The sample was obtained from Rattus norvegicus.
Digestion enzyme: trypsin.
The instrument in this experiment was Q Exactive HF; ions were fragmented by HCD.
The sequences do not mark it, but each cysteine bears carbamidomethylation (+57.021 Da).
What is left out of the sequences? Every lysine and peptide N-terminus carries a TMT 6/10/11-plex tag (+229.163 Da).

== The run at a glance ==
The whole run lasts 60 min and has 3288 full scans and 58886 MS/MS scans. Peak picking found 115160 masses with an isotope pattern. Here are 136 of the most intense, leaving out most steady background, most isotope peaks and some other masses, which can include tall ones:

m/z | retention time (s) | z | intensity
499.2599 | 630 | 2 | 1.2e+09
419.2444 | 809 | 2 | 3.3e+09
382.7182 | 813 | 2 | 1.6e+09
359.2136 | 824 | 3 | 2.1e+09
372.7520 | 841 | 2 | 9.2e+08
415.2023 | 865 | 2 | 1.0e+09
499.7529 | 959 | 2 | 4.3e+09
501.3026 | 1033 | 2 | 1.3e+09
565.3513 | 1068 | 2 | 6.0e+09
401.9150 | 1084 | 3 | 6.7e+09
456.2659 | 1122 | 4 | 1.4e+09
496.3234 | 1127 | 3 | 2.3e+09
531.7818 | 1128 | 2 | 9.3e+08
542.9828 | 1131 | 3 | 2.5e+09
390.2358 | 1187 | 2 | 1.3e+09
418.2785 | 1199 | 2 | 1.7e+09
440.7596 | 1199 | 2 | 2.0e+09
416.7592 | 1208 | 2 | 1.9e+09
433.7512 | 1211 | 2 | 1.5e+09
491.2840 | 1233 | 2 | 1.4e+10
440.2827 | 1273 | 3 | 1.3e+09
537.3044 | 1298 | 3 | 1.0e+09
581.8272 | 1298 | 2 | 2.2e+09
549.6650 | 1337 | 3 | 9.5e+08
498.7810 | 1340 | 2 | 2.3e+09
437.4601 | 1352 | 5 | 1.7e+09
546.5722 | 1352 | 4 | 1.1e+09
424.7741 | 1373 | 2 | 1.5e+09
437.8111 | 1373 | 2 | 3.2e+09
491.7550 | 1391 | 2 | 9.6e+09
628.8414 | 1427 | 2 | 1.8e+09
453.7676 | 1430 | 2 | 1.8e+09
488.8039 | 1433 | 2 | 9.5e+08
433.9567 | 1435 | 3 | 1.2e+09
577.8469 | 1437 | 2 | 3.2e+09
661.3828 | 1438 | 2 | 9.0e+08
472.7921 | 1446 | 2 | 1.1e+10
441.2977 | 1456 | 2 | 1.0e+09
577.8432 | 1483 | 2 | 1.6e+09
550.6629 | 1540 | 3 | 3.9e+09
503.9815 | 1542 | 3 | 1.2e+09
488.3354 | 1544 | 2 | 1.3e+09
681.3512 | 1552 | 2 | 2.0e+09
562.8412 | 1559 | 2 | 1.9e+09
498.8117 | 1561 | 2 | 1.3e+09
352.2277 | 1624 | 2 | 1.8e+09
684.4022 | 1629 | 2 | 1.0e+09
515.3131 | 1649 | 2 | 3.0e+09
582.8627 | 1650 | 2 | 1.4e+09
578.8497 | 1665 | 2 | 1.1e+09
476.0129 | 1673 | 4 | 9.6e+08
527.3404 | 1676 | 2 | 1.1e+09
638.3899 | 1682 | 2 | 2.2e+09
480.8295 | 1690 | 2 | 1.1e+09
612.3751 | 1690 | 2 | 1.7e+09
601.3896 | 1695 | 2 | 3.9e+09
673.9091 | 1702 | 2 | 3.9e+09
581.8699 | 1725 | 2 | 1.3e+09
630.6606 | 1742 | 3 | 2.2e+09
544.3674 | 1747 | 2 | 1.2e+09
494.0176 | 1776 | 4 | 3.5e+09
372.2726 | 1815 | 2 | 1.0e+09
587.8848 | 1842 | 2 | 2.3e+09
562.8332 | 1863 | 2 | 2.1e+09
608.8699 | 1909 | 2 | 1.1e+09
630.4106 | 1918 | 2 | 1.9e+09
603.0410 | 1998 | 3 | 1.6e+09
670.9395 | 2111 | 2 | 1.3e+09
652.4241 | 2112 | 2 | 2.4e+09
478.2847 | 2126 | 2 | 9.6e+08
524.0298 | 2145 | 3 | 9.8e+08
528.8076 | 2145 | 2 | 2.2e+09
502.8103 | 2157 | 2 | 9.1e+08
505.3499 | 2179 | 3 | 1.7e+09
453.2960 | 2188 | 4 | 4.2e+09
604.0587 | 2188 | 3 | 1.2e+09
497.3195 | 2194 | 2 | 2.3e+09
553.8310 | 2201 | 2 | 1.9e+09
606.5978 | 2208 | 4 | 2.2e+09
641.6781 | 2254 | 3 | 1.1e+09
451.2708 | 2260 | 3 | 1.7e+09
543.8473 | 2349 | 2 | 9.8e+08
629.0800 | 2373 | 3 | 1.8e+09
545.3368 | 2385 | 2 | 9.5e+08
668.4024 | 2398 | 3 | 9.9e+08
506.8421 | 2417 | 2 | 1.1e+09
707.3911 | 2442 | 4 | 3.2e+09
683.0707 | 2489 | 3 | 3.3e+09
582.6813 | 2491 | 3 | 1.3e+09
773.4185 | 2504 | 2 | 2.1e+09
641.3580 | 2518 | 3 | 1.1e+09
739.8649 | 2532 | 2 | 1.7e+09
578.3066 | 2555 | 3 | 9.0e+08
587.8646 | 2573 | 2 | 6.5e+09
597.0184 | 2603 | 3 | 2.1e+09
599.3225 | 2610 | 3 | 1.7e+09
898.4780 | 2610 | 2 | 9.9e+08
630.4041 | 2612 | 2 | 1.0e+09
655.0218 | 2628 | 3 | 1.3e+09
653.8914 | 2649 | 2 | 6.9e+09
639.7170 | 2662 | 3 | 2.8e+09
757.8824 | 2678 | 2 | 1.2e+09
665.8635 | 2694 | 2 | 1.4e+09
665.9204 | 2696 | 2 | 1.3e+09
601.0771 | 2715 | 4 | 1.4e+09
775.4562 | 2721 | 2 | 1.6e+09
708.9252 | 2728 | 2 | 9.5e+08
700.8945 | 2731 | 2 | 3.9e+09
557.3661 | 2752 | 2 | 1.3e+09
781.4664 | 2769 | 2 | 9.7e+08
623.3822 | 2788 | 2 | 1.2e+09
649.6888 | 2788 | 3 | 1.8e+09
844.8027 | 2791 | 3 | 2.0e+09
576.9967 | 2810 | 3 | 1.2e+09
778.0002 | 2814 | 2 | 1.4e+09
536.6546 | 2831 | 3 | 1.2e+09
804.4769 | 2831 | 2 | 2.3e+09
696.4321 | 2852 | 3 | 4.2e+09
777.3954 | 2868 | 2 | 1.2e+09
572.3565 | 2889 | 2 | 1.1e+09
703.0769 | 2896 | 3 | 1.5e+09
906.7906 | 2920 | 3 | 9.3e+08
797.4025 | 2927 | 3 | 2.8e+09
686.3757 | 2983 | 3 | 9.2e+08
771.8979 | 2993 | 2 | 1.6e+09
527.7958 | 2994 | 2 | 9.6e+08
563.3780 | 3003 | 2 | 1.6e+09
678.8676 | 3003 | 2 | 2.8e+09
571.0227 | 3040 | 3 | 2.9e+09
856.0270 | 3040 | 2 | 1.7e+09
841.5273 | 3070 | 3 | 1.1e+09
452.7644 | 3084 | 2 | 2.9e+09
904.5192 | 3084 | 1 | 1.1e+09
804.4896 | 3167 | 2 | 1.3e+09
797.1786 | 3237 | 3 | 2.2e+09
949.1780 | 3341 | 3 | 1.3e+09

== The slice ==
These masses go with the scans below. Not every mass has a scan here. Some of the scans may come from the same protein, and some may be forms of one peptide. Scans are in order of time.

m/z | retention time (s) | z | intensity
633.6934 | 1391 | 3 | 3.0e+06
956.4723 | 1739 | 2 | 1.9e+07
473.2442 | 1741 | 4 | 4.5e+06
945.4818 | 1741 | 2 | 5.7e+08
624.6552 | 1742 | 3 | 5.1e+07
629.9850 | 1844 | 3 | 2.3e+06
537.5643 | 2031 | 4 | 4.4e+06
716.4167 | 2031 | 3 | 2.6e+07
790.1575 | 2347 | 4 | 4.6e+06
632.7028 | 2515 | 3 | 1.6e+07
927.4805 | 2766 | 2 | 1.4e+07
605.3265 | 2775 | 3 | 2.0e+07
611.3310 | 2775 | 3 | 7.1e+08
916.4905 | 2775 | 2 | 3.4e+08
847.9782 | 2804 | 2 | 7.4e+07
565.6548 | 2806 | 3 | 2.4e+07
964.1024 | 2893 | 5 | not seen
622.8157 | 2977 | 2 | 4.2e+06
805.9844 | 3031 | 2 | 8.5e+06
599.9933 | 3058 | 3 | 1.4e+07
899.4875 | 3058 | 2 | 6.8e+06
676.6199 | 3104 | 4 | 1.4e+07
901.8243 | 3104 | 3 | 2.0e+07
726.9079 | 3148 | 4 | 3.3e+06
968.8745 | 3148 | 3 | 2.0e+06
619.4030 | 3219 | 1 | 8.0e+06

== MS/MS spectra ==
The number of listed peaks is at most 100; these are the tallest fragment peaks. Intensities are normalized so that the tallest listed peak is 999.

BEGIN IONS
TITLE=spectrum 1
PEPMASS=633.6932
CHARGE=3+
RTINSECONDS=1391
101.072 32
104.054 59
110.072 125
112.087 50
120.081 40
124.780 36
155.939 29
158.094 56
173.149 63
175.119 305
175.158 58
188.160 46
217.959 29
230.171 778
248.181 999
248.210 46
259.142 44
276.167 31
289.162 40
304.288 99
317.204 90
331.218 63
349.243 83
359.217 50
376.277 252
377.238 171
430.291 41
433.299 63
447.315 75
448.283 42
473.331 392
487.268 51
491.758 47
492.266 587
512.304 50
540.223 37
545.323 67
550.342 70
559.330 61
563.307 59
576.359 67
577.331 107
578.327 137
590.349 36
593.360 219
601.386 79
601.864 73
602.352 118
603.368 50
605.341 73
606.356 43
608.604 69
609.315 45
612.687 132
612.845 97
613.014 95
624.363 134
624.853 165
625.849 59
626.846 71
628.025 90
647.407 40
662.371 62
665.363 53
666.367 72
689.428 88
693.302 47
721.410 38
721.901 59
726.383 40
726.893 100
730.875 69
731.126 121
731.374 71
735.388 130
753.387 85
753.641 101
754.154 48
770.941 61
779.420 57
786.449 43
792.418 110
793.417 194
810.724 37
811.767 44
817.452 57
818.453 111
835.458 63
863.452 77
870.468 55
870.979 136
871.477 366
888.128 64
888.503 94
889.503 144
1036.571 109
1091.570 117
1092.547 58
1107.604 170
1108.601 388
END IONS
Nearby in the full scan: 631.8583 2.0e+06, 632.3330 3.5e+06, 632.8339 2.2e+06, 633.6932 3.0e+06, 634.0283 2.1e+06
Peak assignments: 230.17 -> tag ion | 331.22 -> a1 | 359.22 -> b1 | 376.28 -> y1 | 430.29 -> a2 | 447.32 -> y2 | 545.32 -> b5²⁺ | 559.33 -> y3-NH3 | 576.36 -> y3 | 626.85 -> b6²⁺ | 628.03 -> prec-NH3³⁺ | 647.41 -> y4 | 662.37 -> b7²⁺ | 721.41 -> y8²⁺ | 726.89 -> b8²⁺ | 753.39 -> b9-H2O²⁺ | 770.94 -> y9²⁺ | 793.42 -> y5-NH3
Suggested sequence: EVCKNYAEAK - highly likely, 90%
Source protein: Albumin (Alb, P02770)

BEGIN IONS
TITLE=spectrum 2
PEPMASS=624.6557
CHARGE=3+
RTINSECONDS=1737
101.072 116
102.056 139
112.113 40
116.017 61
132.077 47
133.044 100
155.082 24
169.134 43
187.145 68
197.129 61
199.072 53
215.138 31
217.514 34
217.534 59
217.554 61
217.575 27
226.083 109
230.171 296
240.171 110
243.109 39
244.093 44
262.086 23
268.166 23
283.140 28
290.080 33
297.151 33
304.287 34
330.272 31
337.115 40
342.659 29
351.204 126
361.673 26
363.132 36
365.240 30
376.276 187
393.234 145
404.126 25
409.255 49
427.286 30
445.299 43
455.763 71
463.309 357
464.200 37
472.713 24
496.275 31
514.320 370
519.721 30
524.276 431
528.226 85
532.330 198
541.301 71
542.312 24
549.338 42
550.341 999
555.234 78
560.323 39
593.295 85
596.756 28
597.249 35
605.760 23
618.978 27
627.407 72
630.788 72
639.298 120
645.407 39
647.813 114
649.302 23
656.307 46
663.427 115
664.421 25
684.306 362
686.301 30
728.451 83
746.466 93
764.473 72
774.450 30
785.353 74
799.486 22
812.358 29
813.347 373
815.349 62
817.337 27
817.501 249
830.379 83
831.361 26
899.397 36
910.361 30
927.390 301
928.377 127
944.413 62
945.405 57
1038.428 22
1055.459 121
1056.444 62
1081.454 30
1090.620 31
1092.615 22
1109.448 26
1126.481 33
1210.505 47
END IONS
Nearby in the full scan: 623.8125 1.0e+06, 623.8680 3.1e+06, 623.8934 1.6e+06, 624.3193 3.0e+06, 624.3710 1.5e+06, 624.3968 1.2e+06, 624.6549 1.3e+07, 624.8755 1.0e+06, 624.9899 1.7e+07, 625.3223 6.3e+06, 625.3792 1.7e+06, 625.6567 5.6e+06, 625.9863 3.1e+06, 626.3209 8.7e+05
Peak assignments: no ion series assigned
Suggested sequence: not identified

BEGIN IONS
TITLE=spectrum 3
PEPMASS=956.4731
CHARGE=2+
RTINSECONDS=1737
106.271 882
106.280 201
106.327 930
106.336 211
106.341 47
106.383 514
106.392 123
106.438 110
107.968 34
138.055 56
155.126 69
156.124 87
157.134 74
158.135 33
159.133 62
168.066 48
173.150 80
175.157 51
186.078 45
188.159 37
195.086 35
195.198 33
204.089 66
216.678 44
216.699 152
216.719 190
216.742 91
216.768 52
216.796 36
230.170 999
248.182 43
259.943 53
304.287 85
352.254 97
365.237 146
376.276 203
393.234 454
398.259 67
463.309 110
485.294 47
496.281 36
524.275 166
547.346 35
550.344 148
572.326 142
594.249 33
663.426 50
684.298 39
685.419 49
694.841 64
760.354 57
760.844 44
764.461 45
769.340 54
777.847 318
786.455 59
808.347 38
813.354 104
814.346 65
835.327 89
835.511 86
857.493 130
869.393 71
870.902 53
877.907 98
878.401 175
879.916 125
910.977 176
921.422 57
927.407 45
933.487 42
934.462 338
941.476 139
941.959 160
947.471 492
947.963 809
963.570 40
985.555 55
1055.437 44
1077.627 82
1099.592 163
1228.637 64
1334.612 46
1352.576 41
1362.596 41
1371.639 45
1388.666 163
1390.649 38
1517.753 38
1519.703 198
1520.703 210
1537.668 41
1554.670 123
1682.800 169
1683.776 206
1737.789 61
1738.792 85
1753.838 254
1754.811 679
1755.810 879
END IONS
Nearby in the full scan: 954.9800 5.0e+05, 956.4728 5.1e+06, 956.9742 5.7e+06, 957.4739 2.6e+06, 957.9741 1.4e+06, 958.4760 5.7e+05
Peak assignments: no ion series assigned
Suggested sequence: none found

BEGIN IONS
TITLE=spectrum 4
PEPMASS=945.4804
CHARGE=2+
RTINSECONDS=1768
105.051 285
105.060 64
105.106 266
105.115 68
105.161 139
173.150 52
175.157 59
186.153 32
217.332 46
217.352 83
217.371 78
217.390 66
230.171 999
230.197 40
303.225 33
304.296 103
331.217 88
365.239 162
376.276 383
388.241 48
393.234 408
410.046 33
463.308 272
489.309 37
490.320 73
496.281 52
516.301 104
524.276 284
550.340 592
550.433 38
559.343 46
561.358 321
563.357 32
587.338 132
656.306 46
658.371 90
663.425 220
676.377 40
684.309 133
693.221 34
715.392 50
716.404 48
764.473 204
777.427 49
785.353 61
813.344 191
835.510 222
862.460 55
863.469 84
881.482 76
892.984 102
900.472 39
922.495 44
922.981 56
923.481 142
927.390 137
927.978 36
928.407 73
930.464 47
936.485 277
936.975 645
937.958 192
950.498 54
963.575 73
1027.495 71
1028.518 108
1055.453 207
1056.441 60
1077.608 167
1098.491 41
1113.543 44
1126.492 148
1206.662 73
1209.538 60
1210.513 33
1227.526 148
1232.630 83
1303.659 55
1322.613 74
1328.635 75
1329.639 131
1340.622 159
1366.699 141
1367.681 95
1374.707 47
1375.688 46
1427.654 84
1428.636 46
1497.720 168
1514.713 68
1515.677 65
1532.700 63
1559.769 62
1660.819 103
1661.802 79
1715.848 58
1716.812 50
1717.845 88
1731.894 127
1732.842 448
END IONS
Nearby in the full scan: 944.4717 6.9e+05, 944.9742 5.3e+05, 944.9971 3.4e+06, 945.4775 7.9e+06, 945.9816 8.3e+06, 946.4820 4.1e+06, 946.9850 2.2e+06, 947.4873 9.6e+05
Peak assignments: 230.17 -> tag ion | 365.24 -> a1 | 376.28 -> y1 | 393.23 -> b1 | 463.31 -> y2 | 496.28 -> a2 | 524.28 -> b2 | 550.34 -> y3 | 656.31 -> a3 | 663.43 -> y4 | 684.31 -> b3 | 764.47 -> y5 | 785.35 -> a4 | 813.34 -> b4 | 835.51 -> y6 | 927.39 -> b5 | 936.49 -> prec-H2O²⁺ | 936.98 -> prec-NH3²⁺ | 963.58 -> y7 | 1055.45 -> b6 | 1077.61 -> y8 | 1098.49 -> a7 | 1126.49 -> b7 | 1206.66 -> y9 | 1209.54 -> b8-H2O | 1210.51 -> b8-NH3 | 1227.53 -> b8 | 1322.61 -> b9-H2O | 1340.62 -> b9 | 1366.70 -> y10 | 1427.65 -> b10 | 1497.72 -> y11
Suggested sequence: YMCENQATISSK - almost certain, 99%
Source protein: Albumin (Alb, P02770)
Apparently also in the isolation window: TGQAAGFSYTDANK, charge 2, m/z 945.00; its peaks: 388.24 -> b2 | 490.32 -> y2 | 516.30 -> b3 | 561.36 -> y3 | 587.34 -> b4 | 658.37 -> b5 | 715.39 -> b6 | 777.43 -> y5 | 862.46 -> b7 | 1328.64 -> b11

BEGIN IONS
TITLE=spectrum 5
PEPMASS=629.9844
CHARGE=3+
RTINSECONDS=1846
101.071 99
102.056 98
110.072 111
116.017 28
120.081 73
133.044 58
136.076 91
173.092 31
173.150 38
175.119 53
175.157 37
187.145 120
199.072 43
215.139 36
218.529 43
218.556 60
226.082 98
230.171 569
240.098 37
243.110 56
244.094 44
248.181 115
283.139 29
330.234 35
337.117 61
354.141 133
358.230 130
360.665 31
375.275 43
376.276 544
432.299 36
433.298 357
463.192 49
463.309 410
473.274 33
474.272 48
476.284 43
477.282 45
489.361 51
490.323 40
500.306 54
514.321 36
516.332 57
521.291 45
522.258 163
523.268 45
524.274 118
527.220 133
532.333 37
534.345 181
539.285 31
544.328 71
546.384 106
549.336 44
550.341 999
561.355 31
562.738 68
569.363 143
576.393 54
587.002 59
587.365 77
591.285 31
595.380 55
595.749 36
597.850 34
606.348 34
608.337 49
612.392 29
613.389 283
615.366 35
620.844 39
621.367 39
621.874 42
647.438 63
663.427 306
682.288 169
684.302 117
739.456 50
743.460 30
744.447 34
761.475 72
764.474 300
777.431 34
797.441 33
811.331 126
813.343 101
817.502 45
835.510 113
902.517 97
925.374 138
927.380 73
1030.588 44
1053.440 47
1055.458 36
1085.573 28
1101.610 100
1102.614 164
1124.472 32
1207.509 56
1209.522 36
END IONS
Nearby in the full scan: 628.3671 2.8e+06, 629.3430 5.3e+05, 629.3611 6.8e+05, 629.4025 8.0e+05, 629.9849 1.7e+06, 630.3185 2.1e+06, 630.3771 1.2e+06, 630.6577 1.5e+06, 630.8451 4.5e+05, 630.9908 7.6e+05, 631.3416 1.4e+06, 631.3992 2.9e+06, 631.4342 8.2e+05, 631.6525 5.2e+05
Peak assignments: no ion series assigned
Suggested sequence: none found

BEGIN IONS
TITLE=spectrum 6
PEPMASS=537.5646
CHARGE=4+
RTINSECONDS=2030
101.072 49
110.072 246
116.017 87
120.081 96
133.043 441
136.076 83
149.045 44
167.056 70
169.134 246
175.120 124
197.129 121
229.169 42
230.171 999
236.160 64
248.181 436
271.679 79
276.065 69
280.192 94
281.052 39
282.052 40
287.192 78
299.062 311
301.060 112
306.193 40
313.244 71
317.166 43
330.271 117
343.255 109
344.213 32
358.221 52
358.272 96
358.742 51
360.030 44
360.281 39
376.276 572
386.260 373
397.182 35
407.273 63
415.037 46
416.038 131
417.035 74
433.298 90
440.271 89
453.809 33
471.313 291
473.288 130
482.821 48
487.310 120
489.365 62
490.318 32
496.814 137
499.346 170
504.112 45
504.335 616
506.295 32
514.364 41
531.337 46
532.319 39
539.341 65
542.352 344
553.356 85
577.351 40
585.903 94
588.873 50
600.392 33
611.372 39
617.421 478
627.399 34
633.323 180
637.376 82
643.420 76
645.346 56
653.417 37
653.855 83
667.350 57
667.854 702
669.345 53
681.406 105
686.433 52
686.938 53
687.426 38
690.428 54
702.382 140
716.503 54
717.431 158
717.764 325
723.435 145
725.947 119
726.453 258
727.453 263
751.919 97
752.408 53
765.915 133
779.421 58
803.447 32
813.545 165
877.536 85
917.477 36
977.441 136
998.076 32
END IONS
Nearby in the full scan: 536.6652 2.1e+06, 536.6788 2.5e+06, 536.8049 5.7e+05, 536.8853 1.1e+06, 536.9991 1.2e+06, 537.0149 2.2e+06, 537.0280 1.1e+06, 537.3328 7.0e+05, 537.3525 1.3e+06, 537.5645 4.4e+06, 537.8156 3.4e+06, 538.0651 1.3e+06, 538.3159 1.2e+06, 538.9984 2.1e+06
Peak assignments: 101.07 -> Imm-Q | 133.04 -> Imm-C(cam) | 230.17 -> tag ion | 343.26 -> b1 | 376.28 -> y1 | 407.27 -> y5²⁺ | 471.31 -> b2 | 487.31 -> y2-NH3 | 504.34 -> y2 | 542.35 -> b3 | 585.90 -> y6²⁺ | 600.39 -> y3-NH3 | 617.42 -> y3 | 633.32 -> int. CDK | 643.42 -> y7²⁺ | 667.85 -> b7²⁺ | 702.38 -> b4 | 723.44 -> y8²⁺ | 765.92 -> b9²⁺ | 803.45 -> y9²⁺ | 813.55 -> y5 | 977.44 -> b6
Suggested sequence: LQACCDKPVLQK - almost certain, 99%
Source protein: Albumin (Alb, P02770)

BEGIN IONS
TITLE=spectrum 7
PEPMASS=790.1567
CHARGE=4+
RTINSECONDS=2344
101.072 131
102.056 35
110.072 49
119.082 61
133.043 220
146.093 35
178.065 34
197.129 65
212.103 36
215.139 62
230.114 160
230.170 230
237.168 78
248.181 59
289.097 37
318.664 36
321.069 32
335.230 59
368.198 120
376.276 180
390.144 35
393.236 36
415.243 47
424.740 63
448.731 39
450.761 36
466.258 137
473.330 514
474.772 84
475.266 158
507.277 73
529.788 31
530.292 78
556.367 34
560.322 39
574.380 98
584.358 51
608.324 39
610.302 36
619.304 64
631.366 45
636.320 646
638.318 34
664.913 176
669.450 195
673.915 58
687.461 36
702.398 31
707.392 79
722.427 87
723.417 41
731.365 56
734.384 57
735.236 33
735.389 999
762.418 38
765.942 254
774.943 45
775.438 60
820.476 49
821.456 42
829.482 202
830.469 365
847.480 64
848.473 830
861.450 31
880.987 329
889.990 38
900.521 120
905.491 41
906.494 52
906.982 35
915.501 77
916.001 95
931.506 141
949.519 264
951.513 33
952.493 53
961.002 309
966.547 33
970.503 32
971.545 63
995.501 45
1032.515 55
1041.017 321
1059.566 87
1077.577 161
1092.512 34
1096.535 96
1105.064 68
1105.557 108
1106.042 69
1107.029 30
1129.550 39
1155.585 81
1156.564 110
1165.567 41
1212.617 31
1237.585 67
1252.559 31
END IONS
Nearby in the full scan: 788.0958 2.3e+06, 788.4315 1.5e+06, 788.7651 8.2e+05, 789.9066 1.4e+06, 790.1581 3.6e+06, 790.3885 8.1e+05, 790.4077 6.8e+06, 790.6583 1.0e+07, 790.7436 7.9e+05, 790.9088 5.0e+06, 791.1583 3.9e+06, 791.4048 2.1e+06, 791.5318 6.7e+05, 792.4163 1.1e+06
Peak assignments: no ion series assigned
Suggested sequence: not identified

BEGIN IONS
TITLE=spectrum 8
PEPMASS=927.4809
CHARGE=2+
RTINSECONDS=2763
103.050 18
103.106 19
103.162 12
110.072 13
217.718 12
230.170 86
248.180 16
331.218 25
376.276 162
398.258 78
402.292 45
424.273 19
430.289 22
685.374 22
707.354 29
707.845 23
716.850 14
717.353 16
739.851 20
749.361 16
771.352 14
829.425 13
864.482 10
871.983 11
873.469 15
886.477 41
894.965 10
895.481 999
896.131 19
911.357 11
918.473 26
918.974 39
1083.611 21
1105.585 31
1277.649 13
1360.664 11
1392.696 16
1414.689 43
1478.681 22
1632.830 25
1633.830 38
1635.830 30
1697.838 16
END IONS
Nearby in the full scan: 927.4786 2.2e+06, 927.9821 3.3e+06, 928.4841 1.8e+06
Peak assignments: 230.17 -> tag ion | 331.22 -> b1 | 376.28 -> y1 | 402.29 -> a2 | 430.29 -> b2 | 685.37 -> b5-CH4SO | 895.48 -> prec-CH4SO²⁺ | 918.47 -> prec-H2O²⁺ | 918.97 -> prec-NH3²⁺ | 1105.59 -> y7 | 1360.66 -> y10-CH4SO | 1414.69 -> b11-CH4SO | 1478.68 -> b11
Suggested sequence: TVM(+15.99)GDFAQFVDK with a sodium ion in place of a proton (+21.982 Da) (unlocalised) - about even, 40%
Source protein: Albumin (Alb, P02770), if the peptide is right

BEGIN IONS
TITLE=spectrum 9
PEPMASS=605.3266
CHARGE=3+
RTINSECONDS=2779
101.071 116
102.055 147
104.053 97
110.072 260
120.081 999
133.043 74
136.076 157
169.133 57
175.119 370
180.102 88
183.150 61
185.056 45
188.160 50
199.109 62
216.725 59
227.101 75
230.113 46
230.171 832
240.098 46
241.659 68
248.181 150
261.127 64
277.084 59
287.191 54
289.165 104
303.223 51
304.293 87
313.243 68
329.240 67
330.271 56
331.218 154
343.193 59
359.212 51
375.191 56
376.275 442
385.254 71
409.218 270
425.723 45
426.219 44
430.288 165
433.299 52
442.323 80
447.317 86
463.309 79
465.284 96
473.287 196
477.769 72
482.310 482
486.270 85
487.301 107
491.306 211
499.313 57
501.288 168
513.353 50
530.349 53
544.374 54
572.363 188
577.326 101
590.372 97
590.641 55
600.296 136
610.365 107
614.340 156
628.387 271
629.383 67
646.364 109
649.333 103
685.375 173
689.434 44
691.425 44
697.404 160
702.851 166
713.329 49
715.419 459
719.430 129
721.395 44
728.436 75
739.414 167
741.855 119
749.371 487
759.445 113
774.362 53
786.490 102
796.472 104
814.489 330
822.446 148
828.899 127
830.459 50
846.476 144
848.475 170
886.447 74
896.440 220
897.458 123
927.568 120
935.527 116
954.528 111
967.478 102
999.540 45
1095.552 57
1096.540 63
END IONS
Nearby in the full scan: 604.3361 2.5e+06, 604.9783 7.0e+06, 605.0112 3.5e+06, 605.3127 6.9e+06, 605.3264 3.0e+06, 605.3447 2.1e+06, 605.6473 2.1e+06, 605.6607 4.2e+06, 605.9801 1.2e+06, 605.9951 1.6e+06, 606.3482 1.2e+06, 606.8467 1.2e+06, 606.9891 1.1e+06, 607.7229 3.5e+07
Peak assignments: no ion series assigned
Suggested sequence: unidentified

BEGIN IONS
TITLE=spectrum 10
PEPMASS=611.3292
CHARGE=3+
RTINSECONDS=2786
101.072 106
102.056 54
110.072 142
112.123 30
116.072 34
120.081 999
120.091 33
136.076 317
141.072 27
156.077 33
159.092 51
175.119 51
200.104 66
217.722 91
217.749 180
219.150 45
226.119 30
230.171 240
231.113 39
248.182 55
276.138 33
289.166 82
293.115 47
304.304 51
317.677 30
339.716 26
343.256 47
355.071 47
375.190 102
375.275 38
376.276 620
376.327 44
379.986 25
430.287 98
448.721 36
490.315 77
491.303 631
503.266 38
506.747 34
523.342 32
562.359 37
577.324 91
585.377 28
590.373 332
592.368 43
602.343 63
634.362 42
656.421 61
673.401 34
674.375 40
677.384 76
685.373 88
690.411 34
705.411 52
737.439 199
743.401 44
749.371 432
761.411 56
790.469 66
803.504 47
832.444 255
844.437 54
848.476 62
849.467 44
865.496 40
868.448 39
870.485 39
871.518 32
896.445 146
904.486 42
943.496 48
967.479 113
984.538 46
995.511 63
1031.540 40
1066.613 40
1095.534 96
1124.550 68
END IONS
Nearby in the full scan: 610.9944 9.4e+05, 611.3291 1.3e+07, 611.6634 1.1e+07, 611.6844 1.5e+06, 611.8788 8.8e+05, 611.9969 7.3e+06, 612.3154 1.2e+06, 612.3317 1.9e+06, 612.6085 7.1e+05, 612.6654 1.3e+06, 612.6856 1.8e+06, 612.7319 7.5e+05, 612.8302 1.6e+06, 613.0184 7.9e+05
Peak assignments: 101.07 -> Imm-Q | 120.08 -> Imm-F | 200.10 -> int. AQ | 230.17 -> tag ion | 376.28 -> y1 | 430.29 -> b2 | 491.30 -> y2 | 577.32 -> b3 | 590.37 -> y3 | 685.37 -> b5-CH4SO | 737.44 -> y4 | 749.37 -> b5 | 832.44 -> b6-CH4SO | 848.48 -> y5-NH3 | 865.50 -> y5 | 868.45 -> a6 | 896.45 -> b6 | 967.48 -> b7 | 1031.54 -> b8-CH4SO | 1095.53 -> b8
Suggested sequence: TVM(+15.99)GDFAQFVDK - almost certain, 99%
Source protein: Albumin (Alb, P02770)

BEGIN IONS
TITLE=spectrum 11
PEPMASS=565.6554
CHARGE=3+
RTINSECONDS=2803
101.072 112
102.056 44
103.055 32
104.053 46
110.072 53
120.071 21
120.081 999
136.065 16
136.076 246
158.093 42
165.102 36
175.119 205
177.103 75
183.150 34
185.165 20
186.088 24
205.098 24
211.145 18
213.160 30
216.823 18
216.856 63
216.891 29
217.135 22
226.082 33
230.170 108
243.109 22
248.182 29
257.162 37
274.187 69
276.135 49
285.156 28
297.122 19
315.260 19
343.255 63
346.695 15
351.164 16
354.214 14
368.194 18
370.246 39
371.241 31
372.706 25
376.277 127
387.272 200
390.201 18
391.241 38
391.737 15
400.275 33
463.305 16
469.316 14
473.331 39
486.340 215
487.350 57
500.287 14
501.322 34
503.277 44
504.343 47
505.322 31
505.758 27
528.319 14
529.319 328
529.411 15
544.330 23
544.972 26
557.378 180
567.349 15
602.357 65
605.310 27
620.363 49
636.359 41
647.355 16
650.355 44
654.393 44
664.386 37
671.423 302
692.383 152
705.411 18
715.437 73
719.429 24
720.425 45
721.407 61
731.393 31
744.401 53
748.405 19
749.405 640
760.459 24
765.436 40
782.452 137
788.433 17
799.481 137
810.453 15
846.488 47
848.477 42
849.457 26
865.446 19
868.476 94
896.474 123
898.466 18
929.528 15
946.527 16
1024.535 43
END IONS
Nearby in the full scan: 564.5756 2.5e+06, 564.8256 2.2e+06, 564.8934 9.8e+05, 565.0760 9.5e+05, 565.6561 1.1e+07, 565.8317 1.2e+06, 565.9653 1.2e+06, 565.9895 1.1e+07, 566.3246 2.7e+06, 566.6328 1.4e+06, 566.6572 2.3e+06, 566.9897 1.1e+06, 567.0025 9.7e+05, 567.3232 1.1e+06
Peak assignments: 101.07 -> Imm-Q | 102.06 -> Imm-E | 120.08 -> Imm-F | 136.08 -> Imm-Y | 158.09 -> y1-NH3 | 175.12 -> y1 | 177.10 -> int. GF-CO | 185.17 -> int. VL-CO | 186.09 -> int. NA | 205.10 -> int. GF | 213.16 -> int. VL | 230.17 -> tag ion | 243.11 -> int. QN | 257.16 -> y2-NH3 | 274.19 -> y2 | 276.14 -> int. FQ | 285.16 -> int. NAV | 315.26 -> a1 | 343.26 -> b1 | 370.25 -> y3-NH3 | 387.27 -> y3 | 400.28 -> b2 | 469.32 -> y4-NH3 | 486.34 -> y4 | 501.32 -> a3 | 529.32 -> b3 | 557.38 -> y5 | 654.39 -> y6-NH3 | 664.39 -> a4 | 671.42 -> y6 | 692.38 -> b4 | 721.41 -> a5 | 731.39 -> b5-H2O | 749.41 -> b5 | 782.45 -> y7-NH3 | 799.48 -> y7 | 868.48 -> a6 | 896.47 -> b6 | 929.53 -> y8-NH3 | 1024.54 -> b7
Suggested sequence: LGEYGFQNAVLVR - almost certain, 99%
Source protein: Albumin (Alb, P02770)
Apparently also in the isolation window: CLFASGSPFEPVR, charge 3, m/z 565.97; its peaks: 371.24 -> y3 | 500.29 -> y4 | 647.36 -> y5 | 650.36 -> b3 | 744.40 -> y6 | 865.45 -> b6

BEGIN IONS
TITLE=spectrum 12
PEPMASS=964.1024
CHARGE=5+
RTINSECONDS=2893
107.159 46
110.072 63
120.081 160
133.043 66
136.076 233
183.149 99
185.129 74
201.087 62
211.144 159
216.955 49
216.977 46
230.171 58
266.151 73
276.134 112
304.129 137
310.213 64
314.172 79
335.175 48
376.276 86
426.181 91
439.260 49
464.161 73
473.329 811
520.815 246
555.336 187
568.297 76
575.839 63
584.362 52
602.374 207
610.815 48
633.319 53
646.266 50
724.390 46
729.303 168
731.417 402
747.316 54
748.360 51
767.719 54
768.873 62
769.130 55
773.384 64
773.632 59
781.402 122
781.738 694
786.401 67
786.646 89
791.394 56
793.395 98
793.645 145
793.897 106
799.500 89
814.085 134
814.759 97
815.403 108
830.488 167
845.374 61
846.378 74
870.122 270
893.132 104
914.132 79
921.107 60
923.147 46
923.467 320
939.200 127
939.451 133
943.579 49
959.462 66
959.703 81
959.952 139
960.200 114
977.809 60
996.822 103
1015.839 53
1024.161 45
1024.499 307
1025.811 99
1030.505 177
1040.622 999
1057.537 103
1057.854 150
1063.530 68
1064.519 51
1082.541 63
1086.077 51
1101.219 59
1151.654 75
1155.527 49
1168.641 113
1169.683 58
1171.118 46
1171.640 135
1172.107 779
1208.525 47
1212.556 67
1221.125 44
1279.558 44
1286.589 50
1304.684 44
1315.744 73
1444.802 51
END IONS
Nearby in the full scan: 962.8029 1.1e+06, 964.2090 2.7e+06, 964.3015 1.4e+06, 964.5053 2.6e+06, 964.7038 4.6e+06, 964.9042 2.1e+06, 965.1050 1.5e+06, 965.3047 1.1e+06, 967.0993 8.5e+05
Peak assignments: 120.08 -> Imm-F | 133.04 -> Imm-C(cam) | 136.08 -> Imm-Y | 183.15 -> int. PL-CO | 185.13 -> int. LA | 201.09 -> int. EA | 211.14 -> int. PL | 230.17 -> tag ion | 266.15 -> int. PPA | 276.13 -> int. FQ | 310.21 -> int. PLV | 314.17 -> int. LAE | 376.28 -> y1 | 426.18 -> int. PPAC | 439.26 -> int. PLVE | 473.33 -> y2 | 520.82 -> y7²⁺ | 568.30 -> int. PLVEE | 575.84 -> y8-H2O²⁺ | 584.36 -> y3-H2O | 602.37 -> y3 | 646.27 -> int. PPACYG | 724.39 -> b12³⁺ | 731.42 -> y4 | 781.74 -> b14³⁺ | 814.09 -> b15³⁺ | 830.49 -> y5 | 870.12 -> b17³⁺ | 923.47 -> b18³⁺ | 943.58 -> y6 | 977.81 -> b19³⁺ | 996.82 -> b20³⁺ | 1030.51 -> b21³⁺ | 1040.62 -> y7 | 1063.53 -> b22³⁺ | 1086.08 -> b12²⁺ | 1101.22 -> b23³⁺ | 1151.65 -> y8-NH3 | 1172.11 -> b14²⁺ | 1304.68 -> b17²⁺ | 1315.74 -> y9 | 1444.80 -> y10
Suggested sequence: KYEATLEKCCAEGDPPACYGTVLAEFQPLVEEPK - almost certain, 99%
Source protein: Albumin (Alb, P02770)

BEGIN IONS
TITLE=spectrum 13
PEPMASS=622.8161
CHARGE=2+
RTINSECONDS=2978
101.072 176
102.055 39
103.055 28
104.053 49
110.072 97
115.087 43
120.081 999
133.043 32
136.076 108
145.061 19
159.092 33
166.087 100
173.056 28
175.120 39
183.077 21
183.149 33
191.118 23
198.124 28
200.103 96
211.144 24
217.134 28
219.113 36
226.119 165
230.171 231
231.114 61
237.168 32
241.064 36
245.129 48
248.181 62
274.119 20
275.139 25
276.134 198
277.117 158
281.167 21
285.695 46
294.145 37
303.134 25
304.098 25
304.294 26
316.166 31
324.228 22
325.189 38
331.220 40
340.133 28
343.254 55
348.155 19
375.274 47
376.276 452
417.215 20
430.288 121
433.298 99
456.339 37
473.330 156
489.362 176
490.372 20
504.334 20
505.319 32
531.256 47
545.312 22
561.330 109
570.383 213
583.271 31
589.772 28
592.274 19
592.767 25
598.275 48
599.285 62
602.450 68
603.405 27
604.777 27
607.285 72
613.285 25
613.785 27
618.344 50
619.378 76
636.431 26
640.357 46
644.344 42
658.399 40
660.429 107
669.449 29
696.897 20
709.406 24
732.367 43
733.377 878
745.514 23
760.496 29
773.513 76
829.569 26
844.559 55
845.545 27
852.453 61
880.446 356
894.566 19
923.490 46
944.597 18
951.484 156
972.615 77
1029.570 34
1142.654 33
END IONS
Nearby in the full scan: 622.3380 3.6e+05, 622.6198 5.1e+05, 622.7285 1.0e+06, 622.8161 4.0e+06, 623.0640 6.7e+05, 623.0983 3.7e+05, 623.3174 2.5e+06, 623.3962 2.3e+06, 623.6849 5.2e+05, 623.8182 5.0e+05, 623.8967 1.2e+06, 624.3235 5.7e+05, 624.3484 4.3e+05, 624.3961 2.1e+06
Peak assignments: 101.07 -> Imm-Q | 104.05 -> Imm-M | 120.08 -> Imm-F | 166.09 -> y1 | 230.17 -> tag ion | 276.13 -> y2-H2O | 277.12 -> y2-NH3 | 294.15 -> y2 | 304.10 -> int. MGD | 331.22 -> b1 | 348.16 -> y3-NH3 | 430.29 -> b2 | 561.33 -> b3 | 618.34 -> b4 | 733.38 -> b5 | 852.45 -> a6 | 880.45 -> b6 | 923.49 -> a7 | 951.48 -> b7
Suggested sequence: TVMGDFAQF - almost certain, 99%
Source protein: Albumin (Alb, P02770)

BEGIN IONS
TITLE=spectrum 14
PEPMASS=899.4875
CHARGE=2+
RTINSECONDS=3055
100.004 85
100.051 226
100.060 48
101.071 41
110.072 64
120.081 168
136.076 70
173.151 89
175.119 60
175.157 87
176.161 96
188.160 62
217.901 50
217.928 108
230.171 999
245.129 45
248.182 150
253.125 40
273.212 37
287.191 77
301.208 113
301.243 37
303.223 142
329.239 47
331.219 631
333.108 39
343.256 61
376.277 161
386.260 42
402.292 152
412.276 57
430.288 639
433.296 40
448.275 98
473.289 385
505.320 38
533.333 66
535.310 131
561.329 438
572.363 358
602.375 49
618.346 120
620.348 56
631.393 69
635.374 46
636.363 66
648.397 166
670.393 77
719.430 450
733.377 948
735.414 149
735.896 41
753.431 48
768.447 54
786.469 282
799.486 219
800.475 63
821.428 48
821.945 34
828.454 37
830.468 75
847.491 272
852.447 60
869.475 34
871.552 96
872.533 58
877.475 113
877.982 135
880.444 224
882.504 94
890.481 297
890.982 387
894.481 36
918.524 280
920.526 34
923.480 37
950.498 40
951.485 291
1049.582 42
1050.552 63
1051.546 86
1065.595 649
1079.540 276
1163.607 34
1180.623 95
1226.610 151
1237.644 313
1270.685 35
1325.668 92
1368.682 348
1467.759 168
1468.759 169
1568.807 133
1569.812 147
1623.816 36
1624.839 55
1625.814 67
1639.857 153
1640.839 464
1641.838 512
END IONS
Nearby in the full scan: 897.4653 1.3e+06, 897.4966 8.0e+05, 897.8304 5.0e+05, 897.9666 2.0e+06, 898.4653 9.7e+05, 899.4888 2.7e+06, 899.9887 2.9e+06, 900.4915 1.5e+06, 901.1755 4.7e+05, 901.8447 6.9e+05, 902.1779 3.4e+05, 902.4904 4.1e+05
Against scan 13, the neutral mass is about 553.34 Da heavier. The peaks in common include scan 13's b1, b2, b3, b4, b5, b6 and b7. Moved by the same mass: scan 13's y1 to 719.43 (y4 here), y2 to 847.49 (y5 here).
Peak assignments: 101.07 -> Imm-Q | 120.08 -> Imm-F | 230.17 -> tag ion | 303.22 -> a1 | 331.22 -> b1 | 376.28 -> y1 | 402.29 -> a2 | 412.28 -> b2-H2O | 430.29 -> b2 | 473.29 -> y2 | 533.33 -> a3 | 561.33 -> b3 | 572.36 -> y3 | 618.35 -> b4 | 719.43 -> y4 | 733.38 -> b5 | 830.47 -> y5-NH3 | 847.49 -> y5 | 852.45 -> a6 | 880.44 -> b6 | 890.48 -> prec-H2O²⁺ | 890.98 -> prec-NH3²⁺ | 918.52 -> y6 | 951.49 -> b7 | 1051.55 -> a8 | 1065.60 -> y7 | 1079.54 -> b8 | 1163.61 -> y8-NH3 | 1180.62 -> y8 | 1226.61 -> b9 | 1237.64 -> y9 | 1325.67 -> b10 | 1368.68 -> y10 | 1467.76 -> y11 | 1468.76 -> y11 M+1
Suggested sequence: TVMGDFAQFVD(-18.01)K - highly likely, 90%
Source protein: Albumin (Alb, P02770)

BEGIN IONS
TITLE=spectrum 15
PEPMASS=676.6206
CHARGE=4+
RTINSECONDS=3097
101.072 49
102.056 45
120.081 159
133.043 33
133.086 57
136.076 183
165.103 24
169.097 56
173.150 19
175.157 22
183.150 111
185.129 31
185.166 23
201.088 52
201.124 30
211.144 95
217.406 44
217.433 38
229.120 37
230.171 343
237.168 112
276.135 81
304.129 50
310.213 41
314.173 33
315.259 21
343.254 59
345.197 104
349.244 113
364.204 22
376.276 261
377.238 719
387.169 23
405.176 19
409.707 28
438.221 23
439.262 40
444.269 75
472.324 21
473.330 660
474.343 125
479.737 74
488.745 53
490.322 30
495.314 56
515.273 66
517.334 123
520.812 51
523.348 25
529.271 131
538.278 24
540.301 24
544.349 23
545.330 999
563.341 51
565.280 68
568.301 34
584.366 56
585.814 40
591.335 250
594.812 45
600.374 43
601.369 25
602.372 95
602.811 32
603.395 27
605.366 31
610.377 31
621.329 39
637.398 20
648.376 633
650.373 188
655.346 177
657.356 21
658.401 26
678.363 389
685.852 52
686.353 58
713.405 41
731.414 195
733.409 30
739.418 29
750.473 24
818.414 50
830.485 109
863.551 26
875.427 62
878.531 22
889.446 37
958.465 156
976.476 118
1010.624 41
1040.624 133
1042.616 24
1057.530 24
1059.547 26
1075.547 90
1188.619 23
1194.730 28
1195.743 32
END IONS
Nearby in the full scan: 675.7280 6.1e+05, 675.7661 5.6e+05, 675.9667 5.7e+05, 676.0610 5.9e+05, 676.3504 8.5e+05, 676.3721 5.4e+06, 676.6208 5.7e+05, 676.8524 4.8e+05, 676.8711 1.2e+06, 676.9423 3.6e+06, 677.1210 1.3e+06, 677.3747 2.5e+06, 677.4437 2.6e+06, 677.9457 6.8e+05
Relative to scan 12, the neutral mass is about 2113.02 Da lighter. Recurring here: scan 12's y1, y2, y3, y4, y5, y7 and y7²⁺.
Peak assignments: 101.07 -> Imm-Q | 102.06 -> Imm-E | 120.08 -> Imm-F | 133.04 -> Imm-C(cam) | 136.08 -> Imm-Y | 230.17 -> tag ion | 237.17 -> y2²⁺ | 310.21 -> int. PLV | 314.17 -> int. LAE | 376.28 -> y1 | 387.17 -> int. EFQ-H2O | 405.18 -> int. EFQ | 473.33 -> y2 | 495.31 -> b3 | 520.81 -> y7²⁺ | 568.30 -> int. PLVEE | 584.37 -> y3-H2O | 602.37 -> y3 | 655.35 -> b4 | 713.41 -> y4-H2O | 731.41 -> y4 | 818.41 -> b5 | 830.49 -> y5 | 875.43 -> b6 | 958.47 -> b7-H2O | 976.48 -> b7 | 1040.62 -> y7 | 1057.53 -> b8-H2O | 1075.55 -> b8 | 1188.62 -> b9
Suggested sequence: PPACYGTVLAEFQPLVEEPK - almost certain, 99%
Source protein: Albumin (Alb, P02770)

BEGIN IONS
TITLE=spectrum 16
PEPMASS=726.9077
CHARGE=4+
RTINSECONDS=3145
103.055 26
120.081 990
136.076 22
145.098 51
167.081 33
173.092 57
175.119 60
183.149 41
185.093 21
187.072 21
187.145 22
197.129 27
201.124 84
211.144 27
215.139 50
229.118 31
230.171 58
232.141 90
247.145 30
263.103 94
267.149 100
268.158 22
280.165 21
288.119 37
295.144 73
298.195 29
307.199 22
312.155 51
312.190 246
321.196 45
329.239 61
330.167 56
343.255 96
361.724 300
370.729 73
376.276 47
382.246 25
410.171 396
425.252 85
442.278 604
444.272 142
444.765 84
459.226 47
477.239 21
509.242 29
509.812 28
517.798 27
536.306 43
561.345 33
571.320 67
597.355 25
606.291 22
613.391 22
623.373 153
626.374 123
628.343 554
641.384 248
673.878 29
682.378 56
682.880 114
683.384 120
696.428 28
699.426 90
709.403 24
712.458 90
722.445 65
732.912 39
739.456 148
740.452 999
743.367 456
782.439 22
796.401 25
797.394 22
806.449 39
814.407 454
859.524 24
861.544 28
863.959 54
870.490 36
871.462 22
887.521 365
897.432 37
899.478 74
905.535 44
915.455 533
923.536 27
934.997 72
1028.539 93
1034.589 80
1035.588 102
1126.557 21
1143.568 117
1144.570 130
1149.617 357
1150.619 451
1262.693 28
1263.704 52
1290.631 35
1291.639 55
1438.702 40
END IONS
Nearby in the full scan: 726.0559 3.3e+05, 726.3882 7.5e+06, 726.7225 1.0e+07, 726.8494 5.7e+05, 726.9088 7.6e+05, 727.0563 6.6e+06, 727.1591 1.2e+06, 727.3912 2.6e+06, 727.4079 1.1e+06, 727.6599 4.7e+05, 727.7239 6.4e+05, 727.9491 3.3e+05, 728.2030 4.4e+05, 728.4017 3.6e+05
Peak assignments: 120.08 -> Imm-F | 230.17 -> tag ion | 343.26 -> b1 | 376.28 -> y1 | 536.31 -> y2 | 561.35 -> y5²⁺ | 626.37 -> b4 | 683.38 -> y7²⁺ | 732.91 -> y8²⁺ | 739.46 -> b5 | 806.45 -> y9²⁺ | 863.96 -> y10²⁺ | 899.48 -> y11²⁺ | 905.54 -> b7-H2O | 923.54 -> b7 | 935.00 -> y12²⁺
Suggested sequence: IPADLPSIAADFVEDKEVCK - almost certain, 99%
Source protein: Albumin (Alb, P02770)

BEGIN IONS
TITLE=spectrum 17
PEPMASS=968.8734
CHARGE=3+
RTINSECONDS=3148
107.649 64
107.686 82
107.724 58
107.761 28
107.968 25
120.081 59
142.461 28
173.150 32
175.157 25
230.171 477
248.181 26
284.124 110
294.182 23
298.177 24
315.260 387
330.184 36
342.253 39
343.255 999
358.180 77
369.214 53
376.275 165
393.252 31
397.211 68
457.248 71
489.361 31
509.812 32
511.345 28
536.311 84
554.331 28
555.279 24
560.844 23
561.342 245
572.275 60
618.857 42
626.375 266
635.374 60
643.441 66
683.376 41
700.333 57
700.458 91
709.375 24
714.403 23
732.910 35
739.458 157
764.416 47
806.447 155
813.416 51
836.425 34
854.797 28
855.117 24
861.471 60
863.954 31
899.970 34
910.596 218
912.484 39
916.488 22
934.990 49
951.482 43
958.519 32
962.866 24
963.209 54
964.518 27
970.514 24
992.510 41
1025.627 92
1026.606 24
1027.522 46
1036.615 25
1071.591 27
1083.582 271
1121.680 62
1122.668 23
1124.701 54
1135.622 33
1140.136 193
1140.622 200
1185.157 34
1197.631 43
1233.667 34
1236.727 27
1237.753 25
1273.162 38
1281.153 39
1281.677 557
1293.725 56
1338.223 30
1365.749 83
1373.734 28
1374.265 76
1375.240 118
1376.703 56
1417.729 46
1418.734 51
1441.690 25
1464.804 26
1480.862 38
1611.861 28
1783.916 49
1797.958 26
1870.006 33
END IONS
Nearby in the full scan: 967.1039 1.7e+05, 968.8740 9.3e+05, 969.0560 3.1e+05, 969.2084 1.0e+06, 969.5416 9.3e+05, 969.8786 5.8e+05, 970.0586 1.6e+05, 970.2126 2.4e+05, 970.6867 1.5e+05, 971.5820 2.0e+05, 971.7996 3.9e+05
The same neutral mass as scan 16, at another charge and at about the same time. Shared peaks include that scan's y1, y2, y5²⁺, y7²⁺, y8²⁺, y9²⁺, y10²⁺ and y12²⁺.
Peak assignments: 120.08 -> Imm-F | 230.17 -> tag ion | 284.12 -> int. PAD | 298.18 -> int. LPS | 315.26 -> a1 | 343.26 -> b1 | 369.21 -> int. PSIA | 376.28 -> y1 | 397.21 -> int. PADL | 511.35 -> b3 | 536.31 -> y2 | 555.28 -> int. PSIAAD | 561.34 -> y5²⁺ | 618.86 -> y6²⁺ | 626.38 -> b4 | 635.37 -> y3 | 683.38 -> y7²⁺ | 732.91 -> y8²⁺ | 739.46 -> b5 | 764.42 -> y4 | 806.45 -> y9²⁺ | 863.95 -> y10²⁺ | 934.99 -> y12²⁺ | 962.87 -> prec-H2O³⁺ | 963.21 -> prec-NH3³⁺ | 1036.62 -> b8 | 1083.58 -> y15²⁺ | 1121.68 -> y5 | 1135.62 -> b17²⁺ | 1140.14 -> y16²⁺ | 1185.16 -> b18²⁺ | 1197.63 -> y17²⁺ | 1236.73 -> y6 | 1273.16 -> y19-NH3²⁺ | 1281.68 -> y19²⁺ | 1293.73 -> b11 | 1365.75 -> y7 | 1464.80 -> y8 | 1611.86 -> y9 | 1783.92 -> b15 | 1797.96 -> y11
Suggested sequence: IPADLPSIAADFVEDKEVCK - almost certain, 99%
Source protein: Albumin (Alb, P02770)

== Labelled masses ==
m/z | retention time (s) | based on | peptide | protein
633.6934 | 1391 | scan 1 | EVCKNYAEAK | Alb
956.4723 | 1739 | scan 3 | unlabelled | -
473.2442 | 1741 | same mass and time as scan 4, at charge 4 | YMCENQATISSK | Alb
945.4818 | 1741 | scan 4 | YMCENQATISSK | Alb
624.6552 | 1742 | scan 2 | unlabelled | -
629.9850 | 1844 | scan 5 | unlabelled | -
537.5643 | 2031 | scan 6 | LQACCDKPVLQK | Alb
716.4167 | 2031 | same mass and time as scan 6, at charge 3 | LQACCDKPVLQK | Alb
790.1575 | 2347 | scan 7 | unlabelled | -
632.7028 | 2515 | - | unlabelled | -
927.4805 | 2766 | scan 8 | TVM(+15.99)GDFAQFVDK and a sodium ion in place of a proton (+21.982 Da), position not fixed by the fragments (only a guess) | Alb, if the peptide is right
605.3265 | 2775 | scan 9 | unlabelled | -
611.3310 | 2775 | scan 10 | TVM(+15.99)GDFAQFVDK | Alb
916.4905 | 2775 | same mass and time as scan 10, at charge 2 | TVM(+15.99)GDFAQFVDK | Alb
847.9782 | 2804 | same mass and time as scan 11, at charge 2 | LGEYGFQNAVLVR | Alb
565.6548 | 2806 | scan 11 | LGEYGFQNAVLVR | Alb
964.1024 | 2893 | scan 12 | KYEATLEKCCAEGDPPACYGTVLAEFQPLVEEPK | Alb
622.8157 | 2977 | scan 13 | TVMGDFAQF | Alb
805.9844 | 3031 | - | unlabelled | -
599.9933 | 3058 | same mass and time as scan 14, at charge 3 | TVMGDFAQFVD(-18.01)K | Alb
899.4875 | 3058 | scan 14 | TVMGDFAQFVD(-18.01)K | Alb
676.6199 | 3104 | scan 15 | PPACYGTVLAEFQPLVEEPK | Alb
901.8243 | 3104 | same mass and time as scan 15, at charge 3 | PPACYGTVLAEFQPLVEEPK | Alb
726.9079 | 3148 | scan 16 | IPADLPSIAADFVEDKEVCK | Alb
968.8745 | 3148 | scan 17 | IPADLPSIAADFVEDKEVCK | Alb
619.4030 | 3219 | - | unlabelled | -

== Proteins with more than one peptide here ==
- Scans 1, 4, 6, 10, 11, 12, 13, 14, 15, 16 and 17: 9 peptides of Albumin (Alb, P02770). These scans cover residues 287-310, 322-347, 376-409, 422-434 and 570-581 of its 608 residues. Scan 8 may belong here too.